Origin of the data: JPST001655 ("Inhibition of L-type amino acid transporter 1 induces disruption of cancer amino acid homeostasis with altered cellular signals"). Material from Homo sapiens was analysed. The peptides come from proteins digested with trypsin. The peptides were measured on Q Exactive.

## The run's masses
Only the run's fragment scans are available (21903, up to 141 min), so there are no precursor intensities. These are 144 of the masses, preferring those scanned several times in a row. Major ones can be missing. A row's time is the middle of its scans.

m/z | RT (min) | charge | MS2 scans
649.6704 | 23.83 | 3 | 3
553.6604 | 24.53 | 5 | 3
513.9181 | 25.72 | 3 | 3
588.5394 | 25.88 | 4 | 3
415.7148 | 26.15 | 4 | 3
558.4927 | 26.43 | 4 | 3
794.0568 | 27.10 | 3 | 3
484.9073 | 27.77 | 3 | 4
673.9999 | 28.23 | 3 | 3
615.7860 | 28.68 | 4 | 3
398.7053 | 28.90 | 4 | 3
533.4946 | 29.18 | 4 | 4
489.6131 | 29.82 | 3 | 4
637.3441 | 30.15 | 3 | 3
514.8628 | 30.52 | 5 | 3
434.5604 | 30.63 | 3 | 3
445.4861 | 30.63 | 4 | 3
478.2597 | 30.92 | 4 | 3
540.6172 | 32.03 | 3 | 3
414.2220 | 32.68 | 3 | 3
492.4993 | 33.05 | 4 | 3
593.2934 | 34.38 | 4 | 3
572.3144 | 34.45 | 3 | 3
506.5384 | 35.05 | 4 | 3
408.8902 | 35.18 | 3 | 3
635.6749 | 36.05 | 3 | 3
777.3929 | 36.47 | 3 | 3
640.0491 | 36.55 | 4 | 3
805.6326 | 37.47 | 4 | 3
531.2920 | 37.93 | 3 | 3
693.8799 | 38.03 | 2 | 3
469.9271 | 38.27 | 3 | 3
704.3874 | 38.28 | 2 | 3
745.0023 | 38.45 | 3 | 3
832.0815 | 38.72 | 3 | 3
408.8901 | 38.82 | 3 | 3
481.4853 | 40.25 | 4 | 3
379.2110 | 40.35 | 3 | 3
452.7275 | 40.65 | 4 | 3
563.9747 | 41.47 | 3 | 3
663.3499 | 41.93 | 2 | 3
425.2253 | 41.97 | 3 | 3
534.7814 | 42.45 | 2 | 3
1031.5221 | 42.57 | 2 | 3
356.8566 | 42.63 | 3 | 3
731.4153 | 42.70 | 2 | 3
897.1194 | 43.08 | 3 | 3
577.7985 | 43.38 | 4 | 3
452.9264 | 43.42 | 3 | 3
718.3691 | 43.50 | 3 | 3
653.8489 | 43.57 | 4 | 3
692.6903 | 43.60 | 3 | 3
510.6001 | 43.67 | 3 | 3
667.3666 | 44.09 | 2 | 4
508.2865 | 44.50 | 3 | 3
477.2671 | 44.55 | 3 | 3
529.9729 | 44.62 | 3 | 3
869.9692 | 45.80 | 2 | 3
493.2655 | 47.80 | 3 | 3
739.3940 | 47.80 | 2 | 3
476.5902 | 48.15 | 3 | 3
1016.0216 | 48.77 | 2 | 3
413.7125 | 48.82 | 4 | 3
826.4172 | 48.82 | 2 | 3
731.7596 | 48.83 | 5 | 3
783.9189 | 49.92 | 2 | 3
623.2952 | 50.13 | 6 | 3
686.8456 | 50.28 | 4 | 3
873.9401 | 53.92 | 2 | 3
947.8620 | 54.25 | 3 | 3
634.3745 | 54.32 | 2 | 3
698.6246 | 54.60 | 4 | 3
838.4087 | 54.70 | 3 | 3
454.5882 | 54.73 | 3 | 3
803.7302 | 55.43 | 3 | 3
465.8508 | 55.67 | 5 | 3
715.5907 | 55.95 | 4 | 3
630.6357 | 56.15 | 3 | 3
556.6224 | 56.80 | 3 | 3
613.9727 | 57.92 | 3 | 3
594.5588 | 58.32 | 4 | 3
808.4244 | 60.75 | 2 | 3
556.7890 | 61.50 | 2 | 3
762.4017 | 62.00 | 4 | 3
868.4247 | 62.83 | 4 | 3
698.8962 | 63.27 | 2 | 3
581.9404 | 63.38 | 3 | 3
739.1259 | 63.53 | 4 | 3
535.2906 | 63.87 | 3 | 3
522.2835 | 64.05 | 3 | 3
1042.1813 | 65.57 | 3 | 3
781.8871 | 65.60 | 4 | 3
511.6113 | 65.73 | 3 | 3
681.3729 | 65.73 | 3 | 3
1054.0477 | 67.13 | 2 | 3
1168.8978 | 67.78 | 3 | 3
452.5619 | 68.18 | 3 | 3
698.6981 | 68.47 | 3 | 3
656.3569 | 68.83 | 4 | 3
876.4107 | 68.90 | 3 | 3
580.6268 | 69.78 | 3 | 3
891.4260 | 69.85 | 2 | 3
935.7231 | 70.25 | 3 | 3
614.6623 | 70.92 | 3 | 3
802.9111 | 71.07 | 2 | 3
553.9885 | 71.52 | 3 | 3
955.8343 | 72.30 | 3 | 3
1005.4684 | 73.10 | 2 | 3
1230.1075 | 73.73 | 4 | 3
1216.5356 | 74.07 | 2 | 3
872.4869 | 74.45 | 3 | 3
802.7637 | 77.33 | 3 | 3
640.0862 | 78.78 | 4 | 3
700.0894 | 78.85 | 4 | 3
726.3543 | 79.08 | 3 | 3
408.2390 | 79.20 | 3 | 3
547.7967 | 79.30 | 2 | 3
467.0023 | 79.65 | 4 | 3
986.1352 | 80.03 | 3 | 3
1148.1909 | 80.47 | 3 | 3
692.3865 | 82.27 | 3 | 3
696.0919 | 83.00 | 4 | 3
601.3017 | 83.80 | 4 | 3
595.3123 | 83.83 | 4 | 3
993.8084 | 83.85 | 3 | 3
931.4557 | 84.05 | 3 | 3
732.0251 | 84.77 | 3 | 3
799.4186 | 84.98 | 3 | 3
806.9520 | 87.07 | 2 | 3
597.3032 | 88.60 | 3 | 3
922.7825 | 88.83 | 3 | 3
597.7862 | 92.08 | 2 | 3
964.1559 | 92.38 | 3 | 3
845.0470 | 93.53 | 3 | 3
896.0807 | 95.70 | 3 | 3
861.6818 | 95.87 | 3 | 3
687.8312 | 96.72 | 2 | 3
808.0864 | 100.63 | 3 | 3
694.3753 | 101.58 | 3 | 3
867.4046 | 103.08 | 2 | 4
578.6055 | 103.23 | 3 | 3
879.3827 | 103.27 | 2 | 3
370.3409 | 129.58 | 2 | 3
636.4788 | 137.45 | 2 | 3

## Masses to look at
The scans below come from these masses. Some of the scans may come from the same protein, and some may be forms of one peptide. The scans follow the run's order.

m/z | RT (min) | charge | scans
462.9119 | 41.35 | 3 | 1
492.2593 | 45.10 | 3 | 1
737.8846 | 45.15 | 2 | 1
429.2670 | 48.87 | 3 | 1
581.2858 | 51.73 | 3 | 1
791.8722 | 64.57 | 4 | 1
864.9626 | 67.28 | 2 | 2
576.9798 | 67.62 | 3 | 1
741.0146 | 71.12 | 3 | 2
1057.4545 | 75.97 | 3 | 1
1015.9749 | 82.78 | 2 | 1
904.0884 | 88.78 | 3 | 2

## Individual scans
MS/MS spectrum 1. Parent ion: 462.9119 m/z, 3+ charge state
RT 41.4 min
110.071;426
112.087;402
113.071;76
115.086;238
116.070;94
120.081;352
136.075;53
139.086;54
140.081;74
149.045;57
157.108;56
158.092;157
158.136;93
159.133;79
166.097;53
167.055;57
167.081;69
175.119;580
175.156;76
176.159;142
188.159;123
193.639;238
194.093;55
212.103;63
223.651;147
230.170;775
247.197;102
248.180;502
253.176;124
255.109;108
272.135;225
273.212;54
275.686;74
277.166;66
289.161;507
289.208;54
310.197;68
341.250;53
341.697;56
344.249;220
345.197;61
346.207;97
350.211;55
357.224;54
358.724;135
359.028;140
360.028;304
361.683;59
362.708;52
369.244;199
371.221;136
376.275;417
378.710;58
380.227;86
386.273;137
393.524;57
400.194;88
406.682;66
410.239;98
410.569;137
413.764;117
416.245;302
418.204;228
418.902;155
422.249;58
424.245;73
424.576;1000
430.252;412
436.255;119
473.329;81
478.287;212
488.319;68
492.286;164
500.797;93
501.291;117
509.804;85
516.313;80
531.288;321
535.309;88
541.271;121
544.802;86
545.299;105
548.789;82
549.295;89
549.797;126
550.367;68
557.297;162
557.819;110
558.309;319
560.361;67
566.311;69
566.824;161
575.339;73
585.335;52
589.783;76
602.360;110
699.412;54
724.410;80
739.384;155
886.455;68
Candidate: [TMT6plex]-RFS[Phospho]RLENR 99%
From: Death-associated protein kinase 3 (DAPK3, O43293)
Ions assigned: R-NH3 immonium = 112.087; F immonium = 120.081; y1-H2O+ = 157.108; y1-NH3+ = 158.092; y1+ = 175.119; b1++ = 193.639; tag ion = 230.170; y2-NH3+ = 272.135; y2+ = 289.161; y6-H3PO4++ = 378.710; b1+ = 386.273; y3-H2O+ = 400.194; y3+ = 418.204; prec-H3PO4+++ = 430.252; b6-H3PO4++ = 500.797; b2-NH3+ = 516.313; y4+ = 531.288; b6-NH3++ = 541.271; b7-H3PO4++ = 557.819; b3-H3PO4+ = 602.360

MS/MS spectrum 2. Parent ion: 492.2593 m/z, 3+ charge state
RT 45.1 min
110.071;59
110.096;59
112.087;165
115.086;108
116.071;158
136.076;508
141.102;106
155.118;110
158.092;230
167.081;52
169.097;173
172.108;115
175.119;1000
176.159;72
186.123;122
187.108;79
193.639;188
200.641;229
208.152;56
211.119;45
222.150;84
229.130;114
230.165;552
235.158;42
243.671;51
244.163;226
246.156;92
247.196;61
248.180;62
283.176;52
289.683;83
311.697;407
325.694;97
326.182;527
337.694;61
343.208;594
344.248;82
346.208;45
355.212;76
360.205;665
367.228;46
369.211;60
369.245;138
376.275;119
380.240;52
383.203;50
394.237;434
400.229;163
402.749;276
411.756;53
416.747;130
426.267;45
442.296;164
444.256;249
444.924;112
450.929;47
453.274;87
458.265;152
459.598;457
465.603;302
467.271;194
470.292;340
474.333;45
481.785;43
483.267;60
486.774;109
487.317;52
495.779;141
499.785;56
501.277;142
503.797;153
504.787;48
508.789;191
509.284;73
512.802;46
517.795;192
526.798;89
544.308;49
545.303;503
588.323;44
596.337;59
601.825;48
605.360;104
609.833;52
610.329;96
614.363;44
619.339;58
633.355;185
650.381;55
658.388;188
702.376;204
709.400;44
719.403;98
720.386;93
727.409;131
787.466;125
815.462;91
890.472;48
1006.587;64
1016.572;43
Candidate: [TMT6plex]-RTYS[Phospho]LTTPAR 99%
From: Insulin receptor substrate 2 (IRS2, Q9Y4H2)
Ions assigned: R-NH3 immonium = 112.087; Y immonium = 136.076; internal PA-CO = 141.102; y1-NH3+ = 158.092; internal PA = 169.097; y3++ = 172.108; y1+ = 175.119; b1++ = 193.639; y2-NH3+ = 229.130; b2-H2O++ = 235.158; b2++ = 244.163; y2+ = 246.156; b3++ = 325.694; y3-NH3+ = 326.182; y3+ = 343.208; b4-H3PO4++ = 360.205; b5-H3PO4++ = 416.747; y4+ = 444.256; prec-H3PO4+++ = 459.598; b6-H3PO4++ = 467.271; b2-NH3+ = 470.292; b2+ = 487.317; b7-H3PO4++ = 517.795; y5+ = 545.303; b3-NH3+ = 633.355; b3+ = 650.381; y6+ = 658.388; b4-H3PO4+ = 719.403; y7-H3PO4+ = 727.409; y8-H3PO4+ = 890.472

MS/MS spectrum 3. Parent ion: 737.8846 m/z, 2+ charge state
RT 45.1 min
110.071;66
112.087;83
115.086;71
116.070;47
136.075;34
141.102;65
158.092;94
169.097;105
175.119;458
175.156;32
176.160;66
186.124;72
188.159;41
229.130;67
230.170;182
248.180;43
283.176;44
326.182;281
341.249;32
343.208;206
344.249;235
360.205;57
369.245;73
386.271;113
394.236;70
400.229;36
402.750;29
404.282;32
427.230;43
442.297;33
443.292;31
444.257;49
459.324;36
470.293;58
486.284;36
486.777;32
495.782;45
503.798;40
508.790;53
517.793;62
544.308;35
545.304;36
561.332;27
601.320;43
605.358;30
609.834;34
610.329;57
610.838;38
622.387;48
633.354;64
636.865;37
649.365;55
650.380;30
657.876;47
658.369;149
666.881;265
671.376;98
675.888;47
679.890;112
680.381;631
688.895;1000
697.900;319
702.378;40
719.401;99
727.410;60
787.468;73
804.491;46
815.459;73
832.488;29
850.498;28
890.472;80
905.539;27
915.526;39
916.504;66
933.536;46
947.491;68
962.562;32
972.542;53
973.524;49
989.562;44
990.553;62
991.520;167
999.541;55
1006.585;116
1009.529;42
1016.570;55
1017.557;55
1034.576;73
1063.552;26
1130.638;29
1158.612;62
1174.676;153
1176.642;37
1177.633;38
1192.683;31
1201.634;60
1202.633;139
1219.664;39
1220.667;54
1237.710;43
The same neutral mass as scan 2, at another charge and at about the same time. The peaks in common include scan 2's b3+, y1+, y3+, y4+ and y5+.
Candidate: [TMT6plex]-RTYS[Phospho]LTTPAR 95%
From: Insulin receptor substrate 2 (IRS2, Q9Y4H2)
Ions assigned: R-NH3 immonium = 112.087; Y immonium = 136.075; y1-NH3+ = 158.092; y1+ = 175.119; y2-NH3+ = 229.130; tag ion = 230.170; y3-NH3+ = 326.182; y3+ = 343.208; b1+ = 386.271; y4-NH3+ = 427.230; y4+ = 444.257; a2+ = 459.324; b2-NH3+ = 470.293; b7-H3PO4++ = 517.793; y5+ = 545.304; a3+ = 622.387; b3-NH3+ = 633.354; b3+ = 650.380; prec-H3PO4++ = 688.895; b4-H3PO4+ = 719.401; y7-H3PO4+ = 727.410; b5-H3PO4+ = 832.488; y8-H3PO4+ = 890.472; b6-H3PO4+ = 933.536; y9-H3PO4+ = 991.520; b7-H3PO4+ = 1034.576

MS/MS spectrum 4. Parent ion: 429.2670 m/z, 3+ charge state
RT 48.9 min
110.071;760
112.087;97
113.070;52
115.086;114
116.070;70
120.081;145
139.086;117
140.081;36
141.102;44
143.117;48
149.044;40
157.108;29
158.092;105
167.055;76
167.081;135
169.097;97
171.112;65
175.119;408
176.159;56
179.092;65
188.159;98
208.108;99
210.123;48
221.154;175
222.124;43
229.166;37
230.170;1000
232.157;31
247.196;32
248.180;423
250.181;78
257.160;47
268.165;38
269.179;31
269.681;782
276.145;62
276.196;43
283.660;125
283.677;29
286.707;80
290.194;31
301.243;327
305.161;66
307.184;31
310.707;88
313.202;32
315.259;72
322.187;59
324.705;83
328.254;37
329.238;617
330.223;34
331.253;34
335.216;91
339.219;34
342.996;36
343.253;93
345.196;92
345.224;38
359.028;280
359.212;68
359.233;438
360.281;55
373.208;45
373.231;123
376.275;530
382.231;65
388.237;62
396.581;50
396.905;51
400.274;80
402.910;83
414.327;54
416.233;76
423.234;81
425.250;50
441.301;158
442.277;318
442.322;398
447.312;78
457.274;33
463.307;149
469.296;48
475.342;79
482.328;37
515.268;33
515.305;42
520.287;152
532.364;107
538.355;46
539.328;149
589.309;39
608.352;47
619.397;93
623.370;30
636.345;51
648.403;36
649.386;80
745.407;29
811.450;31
Candidate: [TMT6plex]-VAS[Dehydrated]PTSGVK[TMT6plex] 80% or [TMT6plex]-VASPT[Dehydrated]SGVK[TMT6plex] 10%
From: Insulin receptor substrate 2 (IRS2, Q9Y4H2)
Ions assigned (top candidate): tag ion = 230.170; a1+ = 301.243; b1+ = 329.238; y1+ = 376.275; b2+ = 400.274; a3+ = 441.301; b3+ = 469.296; y2+ = 475.342; y3+ = 532.364; y4+ = 619.397; b5-H2O+ = 649.386; b7+ = 811.450

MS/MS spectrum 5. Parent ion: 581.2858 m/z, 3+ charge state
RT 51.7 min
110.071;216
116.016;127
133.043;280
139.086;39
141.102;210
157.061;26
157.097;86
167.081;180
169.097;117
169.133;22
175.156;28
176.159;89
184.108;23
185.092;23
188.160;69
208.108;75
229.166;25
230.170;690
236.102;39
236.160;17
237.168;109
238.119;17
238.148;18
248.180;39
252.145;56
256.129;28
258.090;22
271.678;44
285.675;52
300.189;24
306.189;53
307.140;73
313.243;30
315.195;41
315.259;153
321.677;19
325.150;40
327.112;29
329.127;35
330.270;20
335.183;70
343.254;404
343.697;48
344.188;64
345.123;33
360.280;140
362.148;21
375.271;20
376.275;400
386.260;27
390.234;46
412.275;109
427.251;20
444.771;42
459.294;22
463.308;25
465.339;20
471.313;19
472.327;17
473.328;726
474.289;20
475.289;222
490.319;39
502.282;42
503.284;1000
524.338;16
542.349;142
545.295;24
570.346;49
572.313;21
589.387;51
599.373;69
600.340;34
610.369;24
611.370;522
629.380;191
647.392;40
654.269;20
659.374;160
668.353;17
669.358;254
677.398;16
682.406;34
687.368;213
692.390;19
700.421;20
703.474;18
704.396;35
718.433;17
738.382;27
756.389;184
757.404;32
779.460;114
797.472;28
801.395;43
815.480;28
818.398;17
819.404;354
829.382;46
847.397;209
Candidate: [TMT6plex]-LC[Carbamidomethyl]PSC[Carbamidomethyl]PASS[Phospho]PK[TMT6plex] 98%
From: Insulin receptor substrate 2 (IRS2, Q9Y4H2)
Ions assigned: C(cam) immonium = 133.043; internal PA-CO = 141.102; internal PS-CO = 157.097; internal PS-H2O = 167.081; internal PA = 169.097; internal PS = 185.092; tag ion = 230.170; y2++ = 237.168; internal PAS-H2O = 238.119; internal PAS = 256.129; internal C[Carbamidomethyl]P = 258.090; y3-H3PO4++ = 271.678; y4-H3PO4++ = 315.195; a1+ = 315.259; internal C[Carbamidomethyl]PS-H2O = 327.112; internal C[Carbamidomethyl]PA = 329.127; b1+ = 343.254; internal C[Carbamidomethyl]PS = 345.123; y1+ = 376.275; y2+ = 473.328; a2+ = 475.289; b2+ = 503.284; y3-H3PO4+ = 542.349; b3+ = 600.340; y4-H3PO4+ = 629.380; a4+ = 659.374; b4-H2O+ = 669.358; b4+ = 687.368; y5-H3PO4+ = 700.421; y6-H3PO4+ = 797.472; a5+ = 819.404; b5-H2O+ = 829.382; b5+ = 847.397

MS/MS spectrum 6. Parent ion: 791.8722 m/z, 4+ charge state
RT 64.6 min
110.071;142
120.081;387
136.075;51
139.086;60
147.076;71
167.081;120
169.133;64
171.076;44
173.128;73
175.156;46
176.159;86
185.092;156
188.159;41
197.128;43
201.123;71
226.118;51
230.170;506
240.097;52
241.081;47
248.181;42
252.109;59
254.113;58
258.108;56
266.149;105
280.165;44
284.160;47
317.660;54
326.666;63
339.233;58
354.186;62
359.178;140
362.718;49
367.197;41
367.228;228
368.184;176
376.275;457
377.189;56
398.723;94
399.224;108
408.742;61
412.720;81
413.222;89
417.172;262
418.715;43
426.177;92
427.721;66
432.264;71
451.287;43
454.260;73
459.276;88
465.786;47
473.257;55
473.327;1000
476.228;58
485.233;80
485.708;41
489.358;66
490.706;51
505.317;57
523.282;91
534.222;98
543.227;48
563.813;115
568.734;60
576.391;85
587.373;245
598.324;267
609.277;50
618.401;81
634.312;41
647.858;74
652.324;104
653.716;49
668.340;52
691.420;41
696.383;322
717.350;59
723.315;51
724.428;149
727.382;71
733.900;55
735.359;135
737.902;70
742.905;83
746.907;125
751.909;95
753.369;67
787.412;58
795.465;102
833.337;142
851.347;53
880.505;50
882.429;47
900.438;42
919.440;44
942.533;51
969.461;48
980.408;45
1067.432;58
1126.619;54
Candidate: [TMT6plex]-HSS[Phospho]ETFSSTTTVTPVS[Phospho]PSFAHNPK[TMT6plex] 85% or [TMT6plex]-HS[Phospho]SETFSSTTTVTPVS[Phospho]PSFAHNPK[TMT6plex] 10%
From: Insulin receptor substrate 2 (IRS2, Q9Y4H2)
Ions assigned (top candidate): H immonium = 110.071; F immonium = 120.081; internal PS-H2O = 167.081; internal PV-CO = 169.133; internal TV-CO = 173.128; internal PS = 185.092; internal PV = 197.128; internal TV = 201.123; tag ion = 230.170; internal HN = 252.109; b4-H3PO4++ = 326.666; a1+ = 339.233; y4++ = 362.718; b1+ = 367.228; y1+ = 376.275; b5-H3PO4++ = 377.189; internal TVTP = 399.224; b5-H2O++ = 417.172; b5++ = 426.177; b2+ = 454.260; y2+ = 473.327; b6-H2O++ = 490.706; b3-H3PO4+ = 523.282; b7-H2O++ = 534.222; b7++ = 543.227; y8++ = 563.813; y3+ = 587.373; y9-H3PO4++ = 598.324; y10-H3PO4++ = 647.858; b4-H3PO4+ = 652.324; y11-H3PO4++ = 696.383; y4+ = 724.428; y12-H3PO4++ = 746.907; b5-H3PO4+ = 753.369; y5+ = 795.465; b5-H2O+ = 833.337; b5+ = 851.347; b6-H3PO4+ = 900.438; y6+ = 942.533; b6-H2O+ = 980.408; b7-H2O+ = 1067.432; y8+ = 1126.619

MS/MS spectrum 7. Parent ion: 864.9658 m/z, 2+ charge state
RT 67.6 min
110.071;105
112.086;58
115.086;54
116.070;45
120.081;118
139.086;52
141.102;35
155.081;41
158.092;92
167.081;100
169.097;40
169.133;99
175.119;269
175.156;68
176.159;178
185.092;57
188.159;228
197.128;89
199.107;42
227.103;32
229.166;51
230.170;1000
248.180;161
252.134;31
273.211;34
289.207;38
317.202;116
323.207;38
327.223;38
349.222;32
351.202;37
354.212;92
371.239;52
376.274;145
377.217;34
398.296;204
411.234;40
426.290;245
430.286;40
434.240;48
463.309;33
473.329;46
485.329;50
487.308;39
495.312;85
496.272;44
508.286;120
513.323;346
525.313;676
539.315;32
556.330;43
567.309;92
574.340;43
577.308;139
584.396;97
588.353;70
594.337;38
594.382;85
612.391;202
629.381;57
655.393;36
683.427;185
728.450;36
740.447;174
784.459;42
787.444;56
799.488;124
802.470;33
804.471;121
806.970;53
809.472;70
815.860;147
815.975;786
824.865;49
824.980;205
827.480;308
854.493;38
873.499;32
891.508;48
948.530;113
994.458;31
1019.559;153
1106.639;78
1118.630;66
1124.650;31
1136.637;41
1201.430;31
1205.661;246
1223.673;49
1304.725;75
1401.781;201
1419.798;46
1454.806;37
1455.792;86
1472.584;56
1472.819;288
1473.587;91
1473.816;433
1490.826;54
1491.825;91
Candidate: [TMT6plex]-PVSVAGSPLS[Phospho]PGPVR 99%
From: Insulin receptor substrate 2 (IRS2, Q9Y4H2)
Ions assigned: R-NH3 immonium = 112.086; internal PG = 155.081; y1-NH3+ = 158.092; internal SP-H2O = 167.081; internal PV-CO = 169.133; y1+ = 175.119; internal SP = 185.092; internal PV = 197.128; tag ion = 230.170; internal PGP = 252.134; b1+ = 327.223; internal PGPV = 351.202; y3-NH3+ = 354.212; y3+ = 371.239; a2+ = 398.296; y4-NH3+ = 411.234; b2+ = 426.290; a3+ = 485.329; b3-H2O+ = 495.312; y5-NH3+ = 508.286; b3+ = 513.323; y5+ = 525.313; a4+ = 584.396; y6-H3PO4+ = 594.337; b4-H2O+ = 594.382; b4+ = 612.391; b5+ = 683.427; b6+ = 740.447; a7+ = 799.488; y8-H3PO4+ = 804.471; b7-H2O+ = 809.472; prec-H3PO4++ = 815.975; b7+ = 827.480; y9-H3PO4+ = 891.508; y10-H3PO4+ = 948.530; y11-H3PO4+ = 1019.559; b10-H3PO4+ = 1106.639; y12-H3PO4+ = 1118.630; y13-H3PO4+ = 1205.661; y14-H3PO4+ = 1304.725

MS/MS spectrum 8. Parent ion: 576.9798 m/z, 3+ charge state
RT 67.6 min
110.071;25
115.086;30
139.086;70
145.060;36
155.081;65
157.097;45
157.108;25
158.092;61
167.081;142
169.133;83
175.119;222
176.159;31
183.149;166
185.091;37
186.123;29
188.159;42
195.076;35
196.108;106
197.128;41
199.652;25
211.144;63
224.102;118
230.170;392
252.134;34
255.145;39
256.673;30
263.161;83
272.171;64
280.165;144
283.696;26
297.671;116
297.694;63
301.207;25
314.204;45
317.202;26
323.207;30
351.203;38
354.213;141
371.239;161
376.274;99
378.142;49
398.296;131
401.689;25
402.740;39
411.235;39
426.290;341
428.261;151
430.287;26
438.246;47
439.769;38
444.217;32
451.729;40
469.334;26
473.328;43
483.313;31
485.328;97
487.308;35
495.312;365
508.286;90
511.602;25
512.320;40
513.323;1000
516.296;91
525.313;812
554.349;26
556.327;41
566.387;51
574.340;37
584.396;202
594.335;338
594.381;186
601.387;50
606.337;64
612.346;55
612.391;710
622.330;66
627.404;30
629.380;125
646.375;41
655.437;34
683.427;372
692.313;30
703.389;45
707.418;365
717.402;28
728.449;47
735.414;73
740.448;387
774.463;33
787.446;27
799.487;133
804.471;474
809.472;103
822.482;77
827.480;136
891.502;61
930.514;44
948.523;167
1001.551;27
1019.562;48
Same neutral mass as scan 7, in a different charge state and at about the same time. Recurring here: that scan's b3+, b4+, b5+, b6+, b7+, y1+, y3+ and y5+.
Candidate: [TMT6plex]-PVSVAGSPLS[Phospho]PGPVR 99%
From: Insulin receptor substrate 2 (IRS2, Q9Y4H2)
Ions assigned: internal GS = 145.060; internal PG = 155.081; internal SP-CO = 157.097; y1-H2O+ = 157.108; y1-NH3+ = 158.092; internal SP-H2O = 167.081; internal PV-CO = 169.133; y1+ = 175.119; internal PL-CO = 183.149; internal SP = 185.091; y3++ = 186.123; internal PV = 197.128; internal PL = 211.144; tag ion = 230.170; internal PGP = 252.134; y5++ = 263.161; y6-H3PO4++ = 297.671; internal PGPV = 351.203; y3-NH3+ = 354.213; y3+ = 371.239; internal PLS[Phospho] = 378.142; a2+ = 398.296; y8-H3PO4++ = 402.740; y4-NH3+ = 411.235; b2+ = 426.290; y4+ = 428.261; y8++ = 451.729; a3+ = 485.328; b3-H2O+ = 495.312; y5-NH3+ = 508.286; b3+ = 513.323; y5+ = 525.313; a4+ = 584.396; y6-H3PO4+ = 594.335; b4-H2O+ = 594.381; b4+ = 612.391; a5+ = 655.437; b5+ = 683.427; y6+ = 692.313; y7-H3PO4+ = 707.418; b6+ = 740.448; a7+ = 799.487; y8-H3PO4+ = 804.471; b7-H2O+ = 809.472; b7+ = 827.480; y9-H3PO4+ = 891.502; y10-H3PO4+ = 948.523; y11-H3PO4+ = 1019.562

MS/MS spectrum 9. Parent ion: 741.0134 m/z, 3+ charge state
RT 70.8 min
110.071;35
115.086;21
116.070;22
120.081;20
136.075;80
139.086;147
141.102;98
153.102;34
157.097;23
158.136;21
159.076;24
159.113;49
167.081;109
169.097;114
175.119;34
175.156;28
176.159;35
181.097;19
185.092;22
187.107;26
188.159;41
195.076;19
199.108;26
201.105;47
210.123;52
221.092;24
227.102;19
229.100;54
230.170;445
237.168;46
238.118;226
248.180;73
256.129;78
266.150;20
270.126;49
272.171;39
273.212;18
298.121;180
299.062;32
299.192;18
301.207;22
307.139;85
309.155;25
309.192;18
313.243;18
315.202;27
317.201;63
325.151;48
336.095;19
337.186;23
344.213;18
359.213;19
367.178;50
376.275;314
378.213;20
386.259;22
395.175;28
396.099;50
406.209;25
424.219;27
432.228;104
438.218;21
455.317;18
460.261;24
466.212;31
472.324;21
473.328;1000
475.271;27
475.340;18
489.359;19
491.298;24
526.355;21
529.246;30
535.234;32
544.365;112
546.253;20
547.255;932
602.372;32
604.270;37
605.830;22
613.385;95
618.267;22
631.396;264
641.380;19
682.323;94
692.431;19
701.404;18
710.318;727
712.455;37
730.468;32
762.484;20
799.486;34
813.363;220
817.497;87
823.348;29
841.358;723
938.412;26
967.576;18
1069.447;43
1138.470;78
Candidate: [TMT6plex]-SDDYMPMS[Phospho]PASVSAPK[TMT6plex] 99%
From: Insulin receptor substrate 2 (IRS2, Q9Y4H2)
Ions assigned: Y immonium = 136.075; internal PA-CO = 141.102; internal AS = 159.076; internal SV-CO = 159.113; internal PA = 169.097; internal SV = 187.107; internal MP-CO = 201.105; internal MP = 229.100; tag ion = 230.170; y2++ = 237.168; internal PAS-H2O = 238.118; internal PAS = 256.129; b1+ = 317.201; internal S[Phospho]PA = 336.095; y1+ = 376.275; internal PMS[Phospho] = 396.099; b2+ = 432.228; y2-H2O+ = 455.317; y2+ = 473.328; y3-H2O+ = 526.355; b3-H2O+ = 529.246; y3+ = 544.365; b3+ = 547.255; y4-H2O+ = 613.385; y4+ = 631.396; y11-NH3++ = 682.323; b4+ = 710.318; y5-H2O+ = 712.455; y5+ = 730.468; y6-H2O+ = 799.486; a5+ = 813.363; y6+ = 817.497; b5-H2O+ = 823.348; b5+ = 841.358; b6+ = 938.412; y8-H2O+ = 967.576; b7+ = 1069.447; b8-H3PO4+ = 1138.470

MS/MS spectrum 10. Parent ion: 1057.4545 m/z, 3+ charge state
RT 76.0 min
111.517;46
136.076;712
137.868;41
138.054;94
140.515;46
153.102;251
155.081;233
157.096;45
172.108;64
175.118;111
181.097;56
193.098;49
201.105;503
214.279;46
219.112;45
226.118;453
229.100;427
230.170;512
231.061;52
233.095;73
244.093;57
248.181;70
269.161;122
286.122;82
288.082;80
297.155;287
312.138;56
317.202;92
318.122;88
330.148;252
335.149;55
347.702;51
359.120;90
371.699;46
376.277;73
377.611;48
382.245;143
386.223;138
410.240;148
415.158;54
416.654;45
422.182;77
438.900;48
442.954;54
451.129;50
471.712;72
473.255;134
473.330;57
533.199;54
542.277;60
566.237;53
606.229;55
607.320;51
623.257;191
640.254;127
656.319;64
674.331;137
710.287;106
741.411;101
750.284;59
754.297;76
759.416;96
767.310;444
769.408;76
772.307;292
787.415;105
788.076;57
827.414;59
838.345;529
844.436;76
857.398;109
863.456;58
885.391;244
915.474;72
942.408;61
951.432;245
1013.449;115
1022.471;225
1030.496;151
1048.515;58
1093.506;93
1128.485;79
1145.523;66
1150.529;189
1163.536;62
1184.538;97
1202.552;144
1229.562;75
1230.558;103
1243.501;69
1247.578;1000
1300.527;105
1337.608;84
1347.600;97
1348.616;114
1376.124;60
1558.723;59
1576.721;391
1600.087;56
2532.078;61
Candidate: [TMT6plex]-SS[Phospho]SSNLGADDGYMPMTPGAALAGSGSGSC[Carbamidomethyl]R 80% or [TMT6plex]-SSS[Phospho]SNLGADDGYMPMTPGAALAGSGSGSC[Carbamidomethyl]R 15%
From: Insulin receptor substrate 2 (IRS2, Q9Y4H2)
Ions assigned (top candidate): Y immonium = 136.076; internal PG = 155.081; y1+ = 175.118; internal MP-CO = 201.105; internal PGA = 226.118; internal MP = 229.100; tag ion = 230.170; internal DD = 231.061; internal MT = 233.095; internal GAD = 244.093; internal DDG = 288.082; internal PGAA = 297.155; internal PMT-H2O = 312.138; b1+ = 317.202; y2-NH3+ = 318.122; internal PMT = 330.148; y2+ = 335.149; internal GADD = 359.120; b2-H3PO4+ = 386.223; internal PGAAL = 410.240; y3+ = 422.182; b3-H3PO4+ = 473.255; y5+ = 566.237; y6-NH3+ = 606.229; y6+ = 623.257; b4-H2O+ = 640.254; b5-H3PO4+ = 674.331; y7+ = 710.287; y8-NH3+ = 750.284; b5-H2O+ = 754.297; y8+ = 767.310; b5+ = 772.307; b6-H3PO4+ = 787.415; y9+ = 838.345; b7-H3PO4+ = 844.436; a6+ = 857.398; b6+ = 885.391; b8-H3PO4+ = 915.474; b7+ = 942.408; y10+ = 951.432; b8+ = 1013.449; y11+ = 1022.471; b9-H3PO4+ = 1030.496; y12+ = 1093.506; b9+ = 1128.485; b10-H3PO4+ = 1145.523; y13+ = 1150.529; b11-H3PO4+ = 1202.552; y14-H2O+ = 1229.562; y14-NH3+ = 1230.558; b10+ = 1243.501; y14+ = 1247.578; b11+ = 1300.527; y15+ = 1348.616; y17-H2O+ = 1558.723; y17+ = 1576.721

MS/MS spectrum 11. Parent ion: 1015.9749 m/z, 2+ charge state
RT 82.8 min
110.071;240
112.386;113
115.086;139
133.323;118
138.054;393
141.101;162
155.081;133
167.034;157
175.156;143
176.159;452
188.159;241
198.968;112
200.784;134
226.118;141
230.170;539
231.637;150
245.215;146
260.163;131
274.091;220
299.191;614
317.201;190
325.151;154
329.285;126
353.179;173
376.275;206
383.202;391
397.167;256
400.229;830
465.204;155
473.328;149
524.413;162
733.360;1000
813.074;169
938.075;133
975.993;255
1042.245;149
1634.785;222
Candidate: [TMT6plex]-S[Phospho]PGEYINIDFGEPGAR 60%
From: Insulin receptor substrate 2 (IRS2, Q9Y4H2), if the peptide is right
Ions assigned: internal PGA = 226.118; tag ion = 230.170; y4-NH3+ = 383.202; b1+ = 397.167; y4+ = 400.229; y7+ = 733.360; y15+ = 1634.785

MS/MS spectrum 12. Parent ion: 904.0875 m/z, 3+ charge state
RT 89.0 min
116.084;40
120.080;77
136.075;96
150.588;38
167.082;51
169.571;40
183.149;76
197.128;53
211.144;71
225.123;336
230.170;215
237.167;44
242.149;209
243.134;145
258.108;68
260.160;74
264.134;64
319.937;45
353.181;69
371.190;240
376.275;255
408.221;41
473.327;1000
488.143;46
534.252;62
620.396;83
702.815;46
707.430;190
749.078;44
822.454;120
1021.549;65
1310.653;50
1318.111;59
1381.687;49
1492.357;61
Candidate: [Acetyl]-SLQYGAEETPLAGS[Phospho]YGAADSFPK[TMT6plex] 75% or [Acetyl]-SLQYGAEET[Phospho]PLAGSYGAADSFPK[TMT6plex] 20%
From: Ras-related GTP-binding protein C (RRAGC, Q9HB90)
Ions assigned (top candidate): F immonium = 120.080; Y immonium = 136.075; internal PL-CO = 183.149; internal PL = 211.144; b2-H2O+ = 225.123; tag ion = 230.170; y2++ = 237.167; internal LQ = 242.149; b2+ = 243.134; internal GAE = 258.108; b3-H2O+ = 353.181; b3+ = 371.190; y1+ = 376.275; y2+ = 473.327; b4+ = 534.252; y3+ = 620.396; y4+ = 707.430; y5+ = 822.454; y8+ = 1021.549; y11-H3PO4+ = 1310.653; y12-H3PO4+ = 1381.687

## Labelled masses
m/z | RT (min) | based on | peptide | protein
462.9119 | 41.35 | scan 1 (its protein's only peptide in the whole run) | [TMT6plex]-RFS[Phospho]RLENR | DAPK3 (rests on one peptide)
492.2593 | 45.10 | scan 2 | [TMT6plex]-RTYS[Phospho]LTTPAR | IRS2
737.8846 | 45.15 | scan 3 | [TMT6plex]-RTYS[Phospho]LTTPAR | IRS2
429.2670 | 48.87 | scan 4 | [TMT6plex]-VAS[Dehydrated]PTSGVK[TMT6plex] (site uncertain) | IRS2
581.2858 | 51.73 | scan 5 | [TMT6plex]-LC[Carbamidomethyl]PSC[Carbamidomethyl]PASS[Phospho]PK[TMT6plex] | IRS2
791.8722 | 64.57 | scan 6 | [TMT6plex]-HSS[Phospho]ETFSSTTTVTPVS[Phospho]PSFAHNPK[TMT6plex] (site uncertain) | IRS2
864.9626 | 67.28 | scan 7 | [TMT6plex]-PVSVAGSPLS[Phospho]PGPVR | IRS2
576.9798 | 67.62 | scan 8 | [TMT6plex]-PVSVAGSPLS[Phospho]PGPVR | IRS2
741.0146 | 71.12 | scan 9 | [TMT6plex]-SDDYMPMS[Phospho]PASVSAPK[TMT6plex] | IRS2
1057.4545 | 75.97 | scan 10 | [TMT6plex]-SS[Phospho]SSNLGADDGYMPMTPGAALAGSGSGSC[Carbamidomethyl]R (site uncertain) | IRS2
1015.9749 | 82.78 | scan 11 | [TMT6plex]-S[Phospho]PGEYINIDFGEPGAR (uncertain) | IRS2, if the peptide is right
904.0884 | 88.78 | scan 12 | [Acetyl]-SLQYGAEETPLAGS[Phospho]YGAADSFPK[TMT6plex] (site uncertain) | RRAGC

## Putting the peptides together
- Scans 2, 3, 4, 5, 6, 7, 8, 9 and 10: 7 peptides of Insulin receptor substrate 2 (IRS2, Q9Y4H2). These scans cover residues 382-396, 574-583, 612-622, 642-687, 1098-1106 and 1147-1170 of its 1338 residues. Scan 11 may belong here too.